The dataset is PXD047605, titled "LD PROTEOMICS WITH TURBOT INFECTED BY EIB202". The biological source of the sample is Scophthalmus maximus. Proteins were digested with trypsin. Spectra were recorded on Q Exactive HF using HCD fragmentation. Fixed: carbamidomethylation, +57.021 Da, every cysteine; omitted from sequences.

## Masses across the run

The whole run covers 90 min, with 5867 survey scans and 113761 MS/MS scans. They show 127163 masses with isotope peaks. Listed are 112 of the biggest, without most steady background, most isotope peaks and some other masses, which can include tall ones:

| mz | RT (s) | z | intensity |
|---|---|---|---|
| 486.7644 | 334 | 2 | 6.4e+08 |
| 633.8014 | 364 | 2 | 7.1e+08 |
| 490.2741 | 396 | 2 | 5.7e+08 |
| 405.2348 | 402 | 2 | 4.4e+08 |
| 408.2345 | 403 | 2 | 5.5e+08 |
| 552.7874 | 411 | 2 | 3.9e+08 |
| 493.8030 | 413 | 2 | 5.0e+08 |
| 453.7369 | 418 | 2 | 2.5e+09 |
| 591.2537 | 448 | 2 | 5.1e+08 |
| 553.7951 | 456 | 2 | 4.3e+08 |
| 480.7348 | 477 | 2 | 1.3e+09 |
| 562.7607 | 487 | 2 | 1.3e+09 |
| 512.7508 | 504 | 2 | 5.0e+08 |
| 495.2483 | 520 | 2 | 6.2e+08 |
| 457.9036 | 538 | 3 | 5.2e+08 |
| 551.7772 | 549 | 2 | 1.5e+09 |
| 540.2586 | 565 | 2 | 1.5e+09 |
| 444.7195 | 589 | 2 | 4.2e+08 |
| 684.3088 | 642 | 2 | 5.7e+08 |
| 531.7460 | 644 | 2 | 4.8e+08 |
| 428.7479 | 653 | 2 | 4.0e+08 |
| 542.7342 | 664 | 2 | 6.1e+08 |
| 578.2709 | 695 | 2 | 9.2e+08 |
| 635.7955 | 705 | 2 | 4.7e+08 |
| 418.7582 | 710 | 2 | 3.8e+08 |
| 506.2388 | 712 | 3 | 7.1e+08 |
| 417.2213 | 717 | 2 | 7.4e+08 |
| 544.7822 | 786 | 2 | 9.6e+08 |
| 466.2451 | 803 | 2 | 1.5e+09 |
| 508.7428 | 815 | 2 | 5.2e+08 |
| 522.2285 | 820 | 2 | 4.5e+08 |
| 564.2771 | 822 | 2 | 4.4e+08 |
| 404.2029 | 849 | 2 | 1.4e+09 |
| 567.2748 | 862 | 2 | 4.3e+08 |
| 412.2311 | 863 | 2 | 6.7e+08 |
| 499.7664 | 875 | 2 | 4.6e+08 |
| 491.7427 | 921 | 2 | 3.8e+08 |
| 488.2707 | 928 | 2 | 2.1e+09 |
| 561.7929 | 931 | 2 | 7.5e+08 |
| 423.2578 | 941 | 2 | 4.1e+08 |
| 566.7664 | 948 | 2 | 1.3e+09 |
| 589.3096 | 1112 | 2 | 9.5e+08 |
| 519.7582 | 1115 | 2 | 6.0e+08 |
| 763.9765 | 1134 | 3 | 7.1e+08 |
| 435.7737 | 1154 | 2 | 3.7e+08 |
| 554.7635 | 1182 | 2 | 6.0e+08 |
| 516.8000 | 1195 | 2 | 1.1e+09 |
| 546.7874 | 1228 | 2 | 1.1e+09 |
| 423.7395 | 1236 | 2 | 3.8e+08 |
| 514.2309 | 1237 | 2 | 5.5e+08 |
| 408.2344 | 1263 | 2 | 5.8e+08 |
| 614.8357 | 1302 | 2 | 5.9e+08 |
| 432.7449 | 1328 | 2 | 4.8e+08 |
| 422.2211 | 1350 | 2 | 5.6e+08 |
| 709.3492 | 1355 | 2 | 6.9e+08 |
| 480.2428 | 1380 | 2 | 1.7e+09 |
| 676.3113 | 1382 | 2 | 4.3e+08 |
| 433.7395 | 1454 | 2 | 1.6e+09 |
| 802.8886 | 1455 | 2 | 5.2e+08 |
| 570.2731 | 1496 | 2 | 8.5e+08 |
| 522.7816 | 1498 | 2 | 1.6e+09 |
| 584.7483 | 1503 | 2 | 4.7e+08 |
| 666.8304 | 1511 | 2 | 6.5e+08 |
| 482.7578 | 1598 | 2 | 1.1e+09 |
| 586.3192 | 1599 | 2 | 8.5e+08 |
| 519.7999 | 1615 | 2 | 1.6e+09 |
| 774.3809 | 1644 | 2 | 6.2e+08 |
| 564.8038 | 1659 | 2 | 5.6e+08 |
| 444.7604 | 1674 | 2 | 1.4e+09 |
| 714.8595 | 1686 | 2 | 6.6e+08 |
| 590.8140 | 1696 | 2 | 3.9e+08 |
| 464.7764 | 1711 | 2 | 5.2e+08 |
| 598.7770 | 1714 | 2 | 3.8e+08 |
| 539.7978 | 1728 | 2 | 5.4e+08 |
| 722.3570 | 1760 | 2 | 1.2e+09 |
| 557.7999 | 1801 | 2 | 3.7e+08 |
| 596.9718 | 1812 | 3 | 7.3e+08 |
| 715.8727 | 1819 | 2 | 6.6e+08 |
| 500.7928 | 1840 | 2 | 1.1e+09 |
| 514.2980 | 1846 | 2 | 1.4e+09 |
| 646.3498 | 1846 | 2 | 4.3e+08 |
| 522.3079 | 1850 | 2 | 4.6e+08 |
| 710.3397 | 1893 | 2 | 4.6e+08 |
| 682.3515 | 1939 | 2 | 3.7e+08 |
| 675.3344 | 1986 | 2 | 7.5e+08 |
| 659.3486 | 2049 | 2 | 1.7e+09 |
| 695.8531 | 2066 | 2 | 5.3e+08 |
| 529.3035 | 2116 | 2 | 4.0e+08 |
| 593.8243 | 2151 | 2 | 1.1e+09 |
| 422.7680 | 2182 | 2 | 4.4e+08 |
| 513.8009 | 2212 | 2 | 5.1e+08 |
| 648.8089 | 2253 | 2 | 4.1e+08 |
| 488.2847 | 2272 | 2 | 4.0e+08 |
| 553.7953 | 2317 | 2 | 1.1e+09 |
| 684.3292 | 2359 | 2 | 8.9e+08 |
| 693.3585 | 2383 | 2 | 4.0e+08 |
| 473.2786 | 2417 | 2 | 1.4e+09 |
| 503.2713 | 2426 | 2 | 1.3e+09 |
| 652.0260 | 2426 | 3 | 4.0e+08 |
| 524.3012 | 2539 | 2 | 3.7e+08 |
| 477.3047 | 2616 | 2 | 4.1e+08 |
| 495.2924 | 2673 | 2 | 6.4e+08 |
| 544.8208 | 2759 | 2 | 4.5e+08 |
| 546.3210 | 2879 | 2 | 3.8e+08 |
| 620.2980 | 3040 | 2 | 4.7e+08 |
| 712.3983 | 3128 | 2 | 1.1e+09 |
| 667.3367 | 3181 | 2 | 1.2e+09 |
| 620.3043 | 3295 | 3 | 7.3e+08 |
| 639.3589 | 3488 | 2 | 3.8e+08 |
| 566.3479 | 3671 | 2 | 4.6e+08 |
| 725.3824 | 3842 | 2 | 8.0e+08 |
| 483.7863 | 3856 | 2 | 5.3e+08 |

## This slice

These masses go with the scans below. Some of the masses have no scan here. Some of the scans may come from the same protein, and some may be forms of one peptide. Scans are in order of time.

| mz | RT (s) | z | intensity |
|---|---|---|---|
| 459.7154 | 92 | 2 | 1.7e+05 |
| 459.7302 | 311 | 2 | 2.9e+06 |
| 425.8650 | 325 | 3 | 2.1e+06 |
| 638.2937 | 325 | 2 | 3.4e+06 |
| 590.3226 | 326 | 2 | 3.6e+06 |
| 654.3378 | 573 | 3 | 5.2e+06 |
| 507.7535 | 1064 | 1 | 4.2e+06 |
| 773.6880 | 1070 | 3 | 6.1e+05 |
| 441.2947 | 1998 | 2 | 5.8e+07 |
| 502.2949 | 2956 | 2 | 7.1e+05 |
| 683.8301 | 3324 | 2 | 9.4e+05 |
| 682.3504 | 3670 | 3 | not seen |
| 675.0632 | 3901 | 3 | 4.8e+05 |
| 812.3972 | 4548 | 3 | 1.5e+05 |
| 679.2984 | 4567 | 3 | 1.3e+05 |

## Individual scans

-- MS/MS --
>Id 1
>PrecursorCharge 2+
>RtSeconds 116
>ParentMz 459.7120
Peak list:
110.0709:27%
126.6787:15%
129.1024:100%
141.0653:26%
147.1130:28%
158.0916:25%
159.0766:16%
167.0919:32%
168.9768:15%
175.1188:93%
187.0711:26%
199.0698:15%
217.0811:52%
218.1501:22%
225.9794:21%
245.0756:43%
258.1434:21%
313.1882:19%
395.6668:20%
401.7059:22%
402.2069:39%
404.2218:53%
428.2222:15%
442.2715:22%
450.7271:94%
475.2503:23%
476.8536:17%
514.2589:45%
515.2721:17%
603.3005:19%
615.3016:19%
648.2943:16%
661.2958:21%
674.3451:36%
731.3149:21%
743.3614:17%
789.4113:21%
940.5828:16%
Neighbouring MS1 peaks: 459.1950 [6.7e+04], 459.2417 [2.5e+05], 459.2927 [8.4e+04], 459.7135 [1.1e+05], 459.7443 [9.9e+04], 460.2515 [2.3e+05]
Match: DEAQAADAK (prob. 99%)
From: Brain acid soluble protein 1-like (F2P81_000110, A0A6A4TID4)
Peak labels: 147.11: y1, 218.15: y2, 475.25: y5, 603.30: y6, 674.35: y7, 245.08: b2, 129.10: y1-H2O, 217.08: a2

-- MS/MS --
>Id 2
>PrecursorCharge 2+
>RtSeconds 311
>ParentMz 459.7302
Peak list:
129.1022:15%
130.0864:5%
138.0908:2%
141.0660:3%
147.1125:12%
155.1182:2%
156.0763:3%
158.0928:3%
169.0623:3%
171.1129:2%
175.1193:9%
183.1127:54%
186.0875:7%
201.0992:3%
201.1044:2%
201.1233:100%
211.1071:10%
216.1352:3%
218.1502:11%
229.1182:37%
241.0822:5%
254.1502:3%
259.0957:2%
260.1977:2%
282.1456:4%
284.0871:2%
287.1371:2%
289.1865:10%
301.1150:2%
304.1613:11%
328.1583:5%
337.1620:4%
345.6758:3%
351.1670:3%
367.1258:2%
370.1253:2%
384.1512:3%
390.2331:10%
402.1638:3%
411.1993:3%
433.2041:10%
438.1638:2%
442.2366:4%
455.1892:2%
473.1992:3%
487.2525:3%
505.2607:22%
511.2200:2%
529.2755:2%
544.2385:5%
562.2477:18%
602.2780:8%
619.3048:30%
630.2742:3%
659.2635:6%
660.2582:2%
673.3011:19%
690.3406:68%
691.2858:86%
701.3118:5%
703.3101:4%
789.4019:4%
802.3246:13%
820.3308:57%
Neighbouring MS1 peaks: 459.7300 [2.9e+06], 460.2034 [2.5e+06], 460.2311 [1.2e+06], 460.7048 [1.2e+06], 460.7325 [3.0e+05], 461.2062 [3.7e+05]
Match: EVANDTAAK (prob. 99%)
From: Brain acid soluble protein 1-like (F2P81_000110, A0A6A4TID4)
Peak labels: 147.11: y1, 218.15: y2, 289.19: y3, 390.23: y4, 505.26: y5, 619.30: y6, 690.34: y7, 345.68: y7²⁺, 789.40: y8, 229.12: b2, 630.27: b6, 701.31: b7, 129.10: y1-H2O, 130.09: y1-NH3, 487.25: y5-H2O, 602.28: y6-NH3, 337.16: y7-NH3²⁺, 211.11: b2-H2O, 282.15: b3-H2O, 511.22: b5-H2O, 201.12: a2, 158.09: AN-CO internal, 171.11: VA internal, 186.09: AN internal, 301.12: AND internal, 402.16: ANDT internal

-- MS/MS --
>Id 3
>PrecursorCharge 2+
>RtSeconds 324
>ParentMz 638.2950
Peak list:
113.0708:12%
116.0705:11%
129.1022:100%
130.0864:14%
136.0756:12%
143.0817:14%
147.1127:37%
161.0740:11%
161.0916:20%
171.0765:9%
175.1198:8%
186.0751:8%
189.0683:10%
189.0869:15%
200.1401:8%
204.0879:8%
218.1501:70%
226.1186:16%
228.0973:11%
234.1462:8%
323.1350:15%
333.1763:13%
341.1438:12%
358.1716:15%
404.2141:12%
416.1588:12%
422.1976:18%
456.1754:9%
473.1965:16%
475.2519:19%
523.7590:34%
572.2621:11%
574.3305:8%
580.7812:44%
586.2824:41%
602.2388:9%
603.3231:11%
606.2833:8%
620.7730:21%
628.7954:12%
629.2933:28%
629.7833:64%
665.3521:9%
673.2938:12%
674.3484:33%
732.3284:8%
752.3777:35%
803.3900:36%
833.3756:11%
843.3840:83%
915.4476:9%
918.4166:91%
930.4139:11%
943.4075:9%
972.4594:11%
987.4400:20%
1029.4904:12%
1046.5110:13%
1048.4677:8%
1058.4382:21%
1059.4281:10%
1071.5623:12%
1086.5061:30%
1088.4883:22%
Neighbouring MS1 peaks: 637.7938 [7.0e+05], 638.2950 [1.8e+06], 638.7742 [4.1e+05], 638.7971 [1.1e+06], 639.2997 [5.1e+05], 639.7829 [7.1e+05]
Against scan 1, this peptide measures about 357.17 Da heavier. The peaks in common include scan 1's y1, y2, y5 and y7. Moved by the same mass: that scan's b2 to 602.24 (b5 here).
Match: DNKDEAQAADAK (prob. 99%)
From: Brain acid soluble protein 1-like (F2P81_000110, A0A6A4TID4)
Peak labels: 147.11: y1, 218.15: y2, 333.18: y3, 404.21: y4, 475.25: y5, 674.35: y7, 803.39: y8, 918.42: y9, 1046.51: y10, 523.76: y10²⁺, 580.78: y11²⁺, 358.17: b3, 473.20: b4, 602.24: b5, 943.41: b9, 1058.44: b10, 129.10: y1-H2O, 130.09: y1-NH3, 200.14: y2-H2O, 586.28: y6-NH3, 1029.49: y10-NH3, 572.26: y11-NH3²⁺, 341.14: b3-NH3, 456.18: b4-NH3, 629.29: prec-H2O²⁺, 629.78: prec-NH3²⁺, 143.08: AA internal

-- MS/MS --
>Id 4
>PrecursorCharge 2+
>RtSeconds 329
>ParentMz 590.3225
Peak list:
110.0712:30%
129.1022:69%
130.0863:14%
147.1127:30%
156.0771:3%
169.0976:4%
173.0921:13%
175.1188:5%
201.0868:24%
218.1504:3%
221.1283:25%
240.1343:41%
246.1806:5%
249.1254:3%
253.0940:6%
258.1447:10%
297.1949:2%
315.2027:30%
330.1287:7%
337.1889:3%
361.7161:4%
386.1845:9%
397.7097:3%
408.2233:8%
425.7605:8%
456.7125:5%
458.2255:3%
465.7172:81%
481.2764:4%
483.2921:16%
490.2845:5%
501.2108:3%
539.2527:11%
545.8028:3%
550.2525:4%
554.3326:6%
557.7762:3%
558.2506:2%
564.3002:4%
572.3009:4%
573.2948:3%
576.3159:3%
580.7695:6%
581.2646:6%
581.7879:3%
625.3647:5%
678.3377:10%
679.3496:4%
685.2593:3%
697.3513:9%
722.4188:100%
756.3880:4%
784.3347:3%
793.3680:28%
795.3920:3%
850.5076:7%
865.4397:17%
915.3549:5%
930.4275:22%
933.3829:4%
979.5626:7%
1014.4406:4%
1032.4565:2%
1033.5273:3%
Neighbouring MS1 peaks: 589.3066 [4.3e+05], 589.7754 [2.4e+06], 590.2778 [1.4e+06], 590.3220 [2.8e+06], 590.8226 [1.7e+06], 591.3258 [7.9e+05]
Match: AEEKPAAPAPAK (prob. 99%)
From: Brain acid soluble protein 1-like (F2P81_000110, A0A6A4TID4)
Peak labels: 147.11: y1, 218.15: y2, 315.20: y3, 483.29: y5, 554.33: y6, 625.36: y7, 722.42: y8, 361.72: y8²⁺, 850.51: y9, 425.76: y9²⁺, 979.56: y10, 490.28: y10²⁺, 201.09: b2, 330.13: b3, 458.23: b4, 697.35: b7, 397.71: b8²⁺, 865.44: b9, 1033.53: b11, 129.10: y1-H2O, 130.09: y1-NH3, 481.28: y10-H2O²⁺, 545.80: y11-H2O²⁺, 679.35: b7-H2O, 173.09: a2, 169.10: PA internal, 240.13: PAA internal, 258.14: EK internal, 337.19: PAAP internal, 408.22: PAAPA internal
Probable second peptide in the scan: TFHDNSSGSVK [z=2] - 246.18: y2, 249.13: b2, 386.18: b3, 501.21: b4, 564.30: y6, 678.34: y7, 793.37: y8, 930.43: y9

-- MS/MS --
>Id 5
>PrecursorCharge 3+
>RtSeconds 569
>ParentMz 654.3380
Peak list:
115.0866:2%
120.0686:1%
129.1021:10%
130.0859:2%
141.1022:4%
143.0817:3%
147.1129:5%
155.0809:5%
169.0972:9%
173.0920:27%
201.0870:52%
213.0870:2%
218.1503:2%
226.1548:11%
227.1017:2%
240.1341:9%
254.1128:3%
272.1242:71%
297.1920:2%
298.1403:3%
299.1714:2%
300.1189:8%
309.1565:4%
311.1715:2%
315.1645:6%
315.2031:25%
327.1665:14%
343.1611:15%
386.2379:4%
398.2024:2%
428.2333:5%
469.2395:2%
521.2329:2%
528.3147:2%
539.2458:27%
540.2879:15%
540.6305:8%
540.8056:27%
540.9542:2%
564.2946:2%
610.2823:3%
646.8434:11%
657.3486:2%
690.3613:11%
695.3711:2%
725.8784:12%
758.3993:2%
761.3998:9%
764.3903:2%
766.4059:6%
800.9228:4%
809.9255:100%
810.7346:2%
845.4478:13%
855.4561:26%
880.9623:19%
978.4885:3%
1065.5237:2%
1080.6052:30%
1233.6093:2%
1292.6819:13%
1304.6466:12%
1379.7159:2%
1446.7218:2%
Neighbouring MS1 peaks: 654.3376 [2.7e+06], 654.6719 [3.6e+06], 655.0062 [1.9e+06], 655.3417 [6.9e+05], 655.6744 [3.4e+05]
Match: AEAAPAASPDPKPTEAAAPAK (prob. 99%)
From: Brain acid soluble protein 1-like (F2P81_000110, A0A6A4TID4)
Peak labels: 147.11: y1, 218.15: y2, 315.20: y3, 386.24: y4, 528.31: y6, 758.40: y8, 855.46: y9, 428.23: y9²⁺, 1080.61: y11, 540.81: y11²⁺, 1292.68: y13, 646.84: y13²⁺, 1379.72: y14, 690.36: y14²⁺, 725.88: y15²⁺, 761.40: y16²⁺, 809.93: y17²⁺, 845.45: y18²⁺, 880.96: y19²⁺, 201.09: b2, 272.12: b3, 343.16: b4, 1304.65: b14, 129.10: y1-H2O, 130.09: y1-NH3, 297.19: y3-H2O, 800.92: y17-H2O²⁺, 254.11: b3-H2O, 173.09: a2, 315.16: a4, 115.09: AA-CO internal, 141.10: AP-CO internal, 143.08: AA internal, 169.10: AP internal, 213.09: PD internal, 226.15: PK internal, 240.13: AAP internal, 300.12: SPD internal, 311.17: AAPA internal, 327.17: PAAS internal, 539.25: PAASPD internal

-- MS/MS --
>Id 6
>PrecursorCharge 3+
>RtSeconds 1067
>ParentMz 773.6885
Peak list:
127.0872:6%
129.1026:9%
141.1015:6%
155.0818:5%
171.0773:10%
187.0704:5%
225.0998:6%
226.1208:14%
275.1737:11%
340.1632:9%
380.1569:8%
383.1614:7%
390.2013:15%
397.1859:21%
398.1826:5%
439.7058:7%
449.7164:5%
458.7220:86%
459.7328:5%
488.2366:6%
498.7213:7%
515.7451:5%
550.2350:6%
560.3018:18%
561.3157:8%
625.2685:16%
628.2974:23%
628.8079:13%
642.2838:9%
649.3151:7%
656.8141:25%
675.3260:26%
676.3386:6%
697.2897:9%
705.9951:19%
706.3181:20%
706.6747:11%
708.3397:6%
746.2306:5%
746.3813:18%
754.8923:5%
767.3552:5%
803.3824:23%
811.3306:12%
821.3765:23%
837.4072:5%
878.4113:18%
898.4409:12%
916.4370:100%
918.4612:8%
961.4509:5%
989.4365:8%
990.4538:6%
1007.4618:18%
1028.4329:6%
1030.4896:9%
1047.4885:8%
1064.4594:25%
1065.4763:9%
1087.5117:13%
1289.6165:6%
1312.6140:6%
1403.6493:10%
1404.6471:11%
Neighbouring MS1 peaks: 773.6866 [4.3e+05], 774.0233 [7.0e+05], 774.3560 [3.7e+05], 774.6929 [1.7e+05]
Match: no reliable match

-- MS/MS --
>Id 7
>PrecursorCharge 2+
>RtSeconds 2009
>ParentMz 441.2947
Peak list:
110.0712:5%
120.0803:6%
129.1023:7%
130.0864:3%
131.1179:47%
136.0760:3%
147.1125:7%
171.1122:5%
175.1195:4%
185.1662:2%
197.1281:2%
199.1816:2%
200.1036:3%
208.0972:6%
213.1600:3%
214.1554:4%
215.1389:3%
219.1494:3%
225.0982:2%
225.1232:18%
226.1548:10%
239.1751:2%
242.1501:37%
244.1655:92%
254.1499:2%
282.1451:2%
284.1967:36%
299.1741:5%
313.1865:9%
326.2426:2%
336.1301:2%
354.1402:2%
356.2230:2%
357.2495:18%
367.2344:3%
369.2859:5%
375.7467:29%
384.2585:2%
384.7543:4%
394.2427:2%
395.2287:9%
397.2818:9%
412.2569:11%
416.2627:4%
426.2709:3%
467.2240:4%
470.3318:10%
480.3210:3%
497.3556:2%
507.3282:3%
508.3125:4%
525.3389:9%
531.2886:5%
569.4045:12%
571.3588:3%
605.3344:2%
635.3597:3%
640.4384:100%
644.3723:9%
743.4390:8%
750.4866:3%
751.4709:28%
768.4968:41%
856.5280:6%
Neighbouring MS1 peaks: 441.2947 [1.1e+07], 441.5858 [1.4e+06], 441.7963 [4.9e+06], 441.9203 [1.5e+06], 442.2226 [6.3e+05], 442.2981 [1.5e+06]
Match: LIGQLLPK (prob. 98%)
From: Guanylate cyclase (A0A8D3CK13)
Peak labels: 147.11: y1, 244.17: y2, 357.25: y3, 470.33: y4, 768.50: y7, 384.75: y7²⁺, 284.20: b3, 412.26: b4, 525.34: b5, 129.10: y1-H2O, 130.09: y1-NH3, 226.15: y2-H2O, 751.47: y7-NH3, 394.24: b4-H2O, 395.23: b4-NH3, 507.33: b5-H2O, 508.31: b5-NH3, 199.18: a2, 384.26: a4, 171.11: IG internal, 214.16: QL-CO internal, 242.15: QL internal
Probable second peptide in the scan: LESHLVLDQLR [z=3] - 175.12: y1, 416.26: y3, 467.22: b4, 531.29: y4, 644.37: y5, 743.44: y6, 856.53: y7

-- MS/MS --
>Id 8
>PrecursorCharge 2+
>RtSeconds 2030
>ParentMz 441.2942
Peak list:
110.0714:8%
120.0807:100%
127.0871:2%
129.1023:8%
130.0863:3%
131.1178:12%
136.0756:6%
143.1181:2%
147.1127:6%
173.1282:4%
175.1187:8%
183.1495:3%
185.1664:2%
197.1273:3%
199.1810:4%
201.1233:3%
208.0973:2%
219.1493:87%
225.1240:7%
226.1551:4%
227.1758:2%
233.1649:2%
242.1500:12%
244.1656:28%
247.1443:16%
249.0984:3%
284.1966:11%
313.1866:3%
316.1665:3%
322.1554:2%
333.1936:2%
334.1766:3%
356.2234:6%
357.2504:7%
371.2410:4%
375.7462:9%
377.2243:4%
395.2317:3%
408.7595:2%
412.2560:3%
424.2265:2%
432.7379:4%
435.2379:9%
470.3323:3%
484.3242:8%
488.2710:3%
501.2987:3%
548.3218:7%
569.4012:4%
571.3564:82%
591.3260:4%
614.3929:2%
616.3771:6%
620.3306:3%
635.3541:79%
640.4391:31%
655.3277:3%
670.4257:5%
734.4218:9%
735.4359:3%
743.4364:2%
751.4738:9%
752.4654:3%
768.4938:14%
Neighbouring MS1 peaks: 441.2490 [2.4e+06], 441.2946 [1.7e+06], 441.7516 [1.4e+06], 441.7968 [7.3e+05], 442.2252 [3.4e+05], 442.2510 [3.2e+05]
Same precursor as scan 7 and at about the same time. The peaks in common include that scan's b3, b4, y1, y2, y3, y4 and y7.
Match: LIGQLLPK (prob. 90%)
From: Guanylate cyclase (A0A8D3CK13)
Peak labels: 147.11: y1, 244.17: y2, 357.25: y3, 470.33: y4, 768.49: y7, 227.18: b2, 284.20: b3, 412.26: b4, 129.10: y1-H2O, 130.09: y1-NH3, 226.16: y2-H2O, 751.47: y7-NH3, 395.23: b4-NH3, 199.18: a2

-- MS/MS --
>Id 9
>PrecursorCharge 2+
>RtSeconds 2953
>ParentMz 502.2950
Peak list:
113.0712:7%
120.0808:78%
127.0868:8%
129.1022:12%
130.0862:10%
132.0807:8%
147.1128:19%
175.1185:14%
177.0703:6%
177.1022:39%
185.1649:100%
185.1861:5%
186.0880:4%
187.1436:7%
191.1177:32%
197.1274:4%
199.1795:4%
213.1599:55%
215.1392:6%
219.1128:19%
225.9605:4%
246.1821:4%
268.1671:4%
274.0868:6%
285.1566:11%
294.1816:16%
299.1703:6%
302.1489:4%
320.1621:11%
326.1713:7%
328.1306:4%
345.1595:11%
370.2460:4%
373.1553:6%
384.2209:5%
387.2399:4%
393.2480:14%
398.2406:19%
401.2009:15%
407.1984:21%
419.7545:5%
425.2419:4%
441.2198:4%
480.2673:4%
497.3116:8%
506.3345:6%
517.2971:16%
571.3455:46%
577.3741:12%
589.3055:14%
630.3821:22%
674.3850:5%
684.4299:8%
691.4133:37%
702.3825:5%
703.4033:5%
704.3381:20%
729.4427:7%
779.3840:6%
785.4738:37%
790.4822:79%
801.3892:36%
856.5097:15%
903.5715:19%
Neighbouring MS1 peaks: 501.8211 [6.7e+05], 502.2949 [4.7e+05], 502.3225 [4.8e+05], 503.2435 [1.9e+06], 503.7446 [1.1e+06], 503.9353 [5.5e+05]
Match: FATLPDLVK (prob. 99%)
From: Putative lysosomal alpha-glucosidase-like (SMAX5B_011578, A0A2U9BMR2)
Peak labels: 147.11: y1, 246.18: y2, 571.35: y5, 684.43: y6, 785.47: y7, 393.25: y7²⁺, 856.51: y8, 219.11: b2, 320.16: b3, 129.10: y1-H2O, 130.09: y1-NH3, 419.75: y8-H2O²⁺, 302.15: b3-H2O, 191.12: a2, 326.17: LPD internal, 425.24: PDLV internal, 120.08: Imm-F

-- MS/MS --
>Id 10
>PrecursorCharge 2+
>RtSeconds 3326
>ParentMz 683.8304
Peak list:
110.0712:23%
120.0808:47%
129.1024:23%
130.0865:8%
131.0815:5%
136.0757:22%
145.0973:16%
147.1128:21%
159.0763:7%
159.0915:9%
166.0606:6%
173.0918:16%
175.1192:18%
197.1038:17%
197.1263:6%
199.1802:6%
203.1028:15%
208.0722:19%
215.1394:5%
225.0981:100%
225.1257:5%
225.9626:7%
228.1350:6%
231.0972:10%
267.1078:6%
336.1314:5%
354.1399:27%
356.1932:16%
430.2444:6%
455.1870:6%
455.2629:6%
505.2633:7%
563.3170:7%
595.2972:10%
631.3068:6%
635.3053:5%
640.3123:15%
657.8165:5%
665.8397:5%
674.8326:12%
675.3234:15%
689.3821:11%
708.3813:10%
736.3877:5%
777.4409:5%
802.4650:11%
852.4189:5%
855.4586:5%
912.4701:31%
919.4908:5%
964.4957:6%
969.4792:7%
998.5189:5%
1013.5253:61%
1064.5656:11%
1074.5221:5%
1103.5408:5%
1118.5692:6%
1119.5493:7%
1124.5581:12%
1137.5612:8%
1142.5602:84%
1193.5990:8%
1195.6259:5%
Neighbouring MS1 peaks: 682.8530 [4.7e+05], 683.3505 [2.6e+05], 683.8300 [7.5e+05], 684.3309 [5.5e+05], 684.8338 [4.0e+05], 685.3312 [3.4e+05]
Match: SHETGFLSWFR (prob. 99%)
From: Transmembrane protein 160 (TMEM160, A0A8D3AU19)
Peak labels: 175.12: y1, 595.30: y4, 708.38: y5, 912.47: y7, 1013.53: y8, 1142.56: y9, 640.31: y10²⁺, 225.10: b2, 354.14: b3, 455.19: b4, 1124.56: y9-H2O, 631.31: y10-H2O²⁺, 336.13: b3-H2O, 197.10: a2, 131.08: TG-CO internal, 159.08: TG internal, 203.10: ET-CO internal, 231.10: ET internal, 267.11: HE internal, 110.07: Imm-H, 120.08: Imm-F, 159.09: Imm-W

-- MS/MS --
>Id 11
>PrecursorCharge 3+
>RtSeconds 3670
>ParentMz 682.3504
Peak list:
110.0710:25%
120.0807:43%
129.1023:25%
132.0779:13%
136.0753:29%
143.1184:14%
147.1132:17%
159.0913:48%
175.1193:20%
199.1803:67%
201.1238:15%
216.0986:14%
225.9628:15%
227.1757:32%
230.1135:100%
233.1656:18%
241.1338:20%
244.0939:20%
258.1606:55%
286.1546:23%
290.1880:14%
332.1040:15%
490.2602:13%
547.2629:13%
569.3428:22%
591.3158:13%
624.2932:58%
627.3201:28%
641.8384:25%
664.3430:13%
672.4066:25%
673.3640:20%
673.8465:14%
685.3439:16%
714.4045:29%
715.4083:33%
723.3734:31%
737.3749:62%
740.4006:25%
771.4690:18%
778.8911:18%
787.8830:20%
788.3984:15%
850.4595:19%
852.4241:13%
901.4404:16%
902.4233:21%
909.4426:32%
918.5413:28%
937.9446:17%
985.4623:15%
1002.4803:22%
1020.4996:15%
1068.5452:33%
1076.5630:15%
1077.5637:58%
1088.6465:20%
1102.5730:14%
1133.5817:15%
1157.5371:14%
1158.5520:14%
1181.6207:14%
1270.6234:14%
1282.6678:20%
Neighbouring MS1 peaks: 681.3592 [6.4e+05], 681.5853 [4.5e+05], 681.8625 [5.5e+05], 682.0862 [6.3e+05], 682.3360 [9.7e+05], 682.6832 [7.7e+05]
Match: ILNEEYTLNDVLHDVTR picked at isotope +1 (prob. 99%)
From: mitogen-activated protein kinase kinase kinase (F2P81_024430, A0A6A4RWV4)
Peak labels: 175.12: y1, 490.26: y4, 627.32: y5, 740.40: y6, 1068.55: y9, 1181.62: y10, 591.32: y10²⁺, 1282.67: y11, 641.84: y11²⁺, 723.37: y12²⁺, 787.88: y13²⁺, 852.42: y14²⁺, 909.44: y15²⁺, 227.18: b2, 258.16: y2-H2O, 778.89: y13-H2O²⁺, 199.18: a2, 110.07: Imm-H, 136.08: Imm-Y

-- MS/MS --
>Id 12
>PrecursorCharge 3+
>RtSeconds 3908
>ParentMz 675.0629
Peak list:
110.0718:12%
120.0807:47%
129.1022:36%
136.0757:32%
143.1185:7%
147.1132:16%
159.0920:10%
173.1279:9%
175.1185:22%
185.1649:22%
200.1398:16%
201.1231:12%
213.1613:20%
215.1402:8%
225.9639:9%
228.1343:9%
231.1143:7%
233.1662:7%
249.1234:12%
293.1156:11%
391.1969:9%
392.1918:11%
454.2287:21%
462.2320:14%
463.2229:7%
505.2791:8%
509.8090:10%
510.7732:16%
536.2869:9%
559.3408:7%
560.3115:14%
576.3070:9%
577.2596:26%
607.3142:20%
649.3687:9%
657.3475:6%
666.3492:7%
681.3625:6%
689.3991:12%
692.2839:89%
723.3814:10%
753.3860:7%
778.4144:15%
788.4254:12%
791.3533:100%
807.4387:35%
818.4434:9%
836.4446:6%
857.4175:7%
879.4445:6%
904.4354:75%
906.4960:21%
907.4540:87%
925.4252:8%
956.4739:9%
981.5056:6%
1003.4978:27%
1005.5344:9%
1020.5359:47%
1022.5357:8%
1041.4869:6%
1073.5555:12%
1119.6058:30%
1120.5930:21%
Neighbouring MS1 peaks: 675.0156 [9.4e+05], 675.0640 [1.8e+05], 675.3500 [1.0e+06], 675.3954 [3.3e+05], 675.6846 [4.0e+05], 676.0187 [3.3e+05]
Match: LKPQHISTLVVSLADFVR (prob. 75%); another sequence or form (prob. 25%)
From: mitogen-activated protein kinase kinase kinase (F2P81_024430, A0A6A4RWV4), if the peptide is right
Peak labels: 175.12: y1, 536.29: y4, 607.31: y5, 807.44: y7, 906.50: y8, 509.81: b9²⁺, 559.34: b10²⁺, 110.07: Imm-H, 120.08: Imm-F
Probable second peptide in the scan: SPHTLLEEIVLVDDASER [z=3] - 391.20: y3, 462.23: y4, 577.26: y5, 649.37: b6, 692.28: y6, 778.41: b7, 791.35: y7, 904.44: y8, 907.45: b8, 1020.54: b9, 1119.61: b10

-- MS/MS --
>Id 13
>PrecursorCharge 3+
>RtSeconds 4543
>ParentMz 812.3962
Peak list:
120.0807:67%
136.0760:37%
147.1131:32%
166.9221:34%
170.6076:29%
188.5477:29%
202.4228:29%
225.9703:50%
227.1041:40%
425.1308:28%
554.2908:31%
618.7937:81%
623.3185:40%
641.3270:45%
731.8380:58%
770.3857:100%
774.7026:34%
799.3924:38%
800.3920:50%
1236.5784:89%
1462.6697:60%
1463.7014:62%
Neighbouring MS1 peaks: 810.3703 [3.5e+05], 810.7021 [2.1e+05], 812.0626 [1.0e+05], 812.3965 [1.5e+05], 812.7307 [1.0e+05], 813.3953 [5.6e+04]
Match: none found

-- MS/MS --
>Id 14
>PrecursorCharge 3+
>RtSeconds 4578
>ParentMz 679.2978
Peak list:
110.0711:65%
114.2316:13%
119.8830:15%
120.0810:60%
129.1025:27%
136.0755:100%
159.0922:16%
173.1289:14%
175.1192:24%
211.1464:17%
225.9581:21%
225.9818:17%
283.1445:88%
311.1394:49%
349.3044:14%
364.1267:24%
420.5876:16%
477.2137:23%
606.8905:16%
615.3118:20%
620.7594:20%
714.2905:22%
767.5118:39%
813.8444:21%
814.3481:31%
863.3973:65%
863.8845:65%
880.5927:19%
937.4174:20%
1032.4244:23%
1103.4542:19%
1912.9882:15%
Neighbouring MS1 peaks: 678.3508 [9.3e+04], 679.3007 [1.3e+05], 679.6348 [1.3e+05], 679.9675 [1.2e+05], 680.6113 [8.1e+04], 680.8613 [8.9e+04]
Match: unidentified

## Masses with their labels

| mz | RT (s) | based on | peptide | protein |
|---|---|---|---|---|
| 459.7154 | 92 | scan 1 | DEAQAADAK | Brain acid soluble protein 1-like (A0A6A4TID4) |
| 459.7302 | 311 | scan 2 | EVANDTAAK | Brain acid soluble protein 1-like (A0A6A4TID4) |
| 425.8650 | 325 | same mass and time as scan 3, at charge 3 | DNKDEAQAADAK | Brain acid soluble protein 1-like (A0A6A4TID4) |
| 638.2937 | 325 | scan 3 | DNKDEAQAADAK | Brain acid soluble protein 1-like (A0A6A4TID4) |
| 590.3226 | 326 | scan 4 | AEEKPAAPAPAK | Brain acid soluble protein 1-like (A0A6A4TID4) |
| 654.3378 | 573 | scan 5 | AEAAPAASPDPKPTEAAAPAK | Brain acid soluble protein 1-like (A0A6A4TID4) |
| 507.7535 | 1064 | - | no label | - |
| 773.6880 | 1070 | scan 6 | no label | - |
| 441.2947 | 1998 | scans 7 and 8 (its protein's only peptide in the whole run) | LIGQLLPK | Guanylate cyclase (A0A8D3CK13) (rests on one peptide) |
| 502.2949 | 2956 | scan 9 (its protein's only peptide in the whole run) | FATLPDLVK | Putative lysosomal alpha-glucosidase-like (A0A2U9BMR2) (rests on one peptide) |
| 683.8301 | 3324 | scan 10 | SHETGFLSWFR | TMEM160 |
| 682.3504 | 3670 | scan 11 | ILNEEYTLNDVLHDVTR picked at isotope +1 | mitogen-activated protein kinase kinase kinase (A0A6A4RWV4) |
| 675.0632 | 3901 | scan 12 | LKPQHISTLVVSLADFVR (uncertain) | mitogen-activated protein kinase kinase kinase (A0A6A4RWV4), if the peptide is right |
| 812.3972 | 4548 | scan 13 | no label | - |
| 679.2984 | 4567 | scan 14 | no label | - |

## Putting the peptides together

- Scans 1, 2, 3, 4 and 5: 5 peptides of Brain acid soluble protein 1-like (F2P81_000110, A0A6A4TID4). These scans cover residues 391-411, 457-468 and 509-529 of its 567 residues.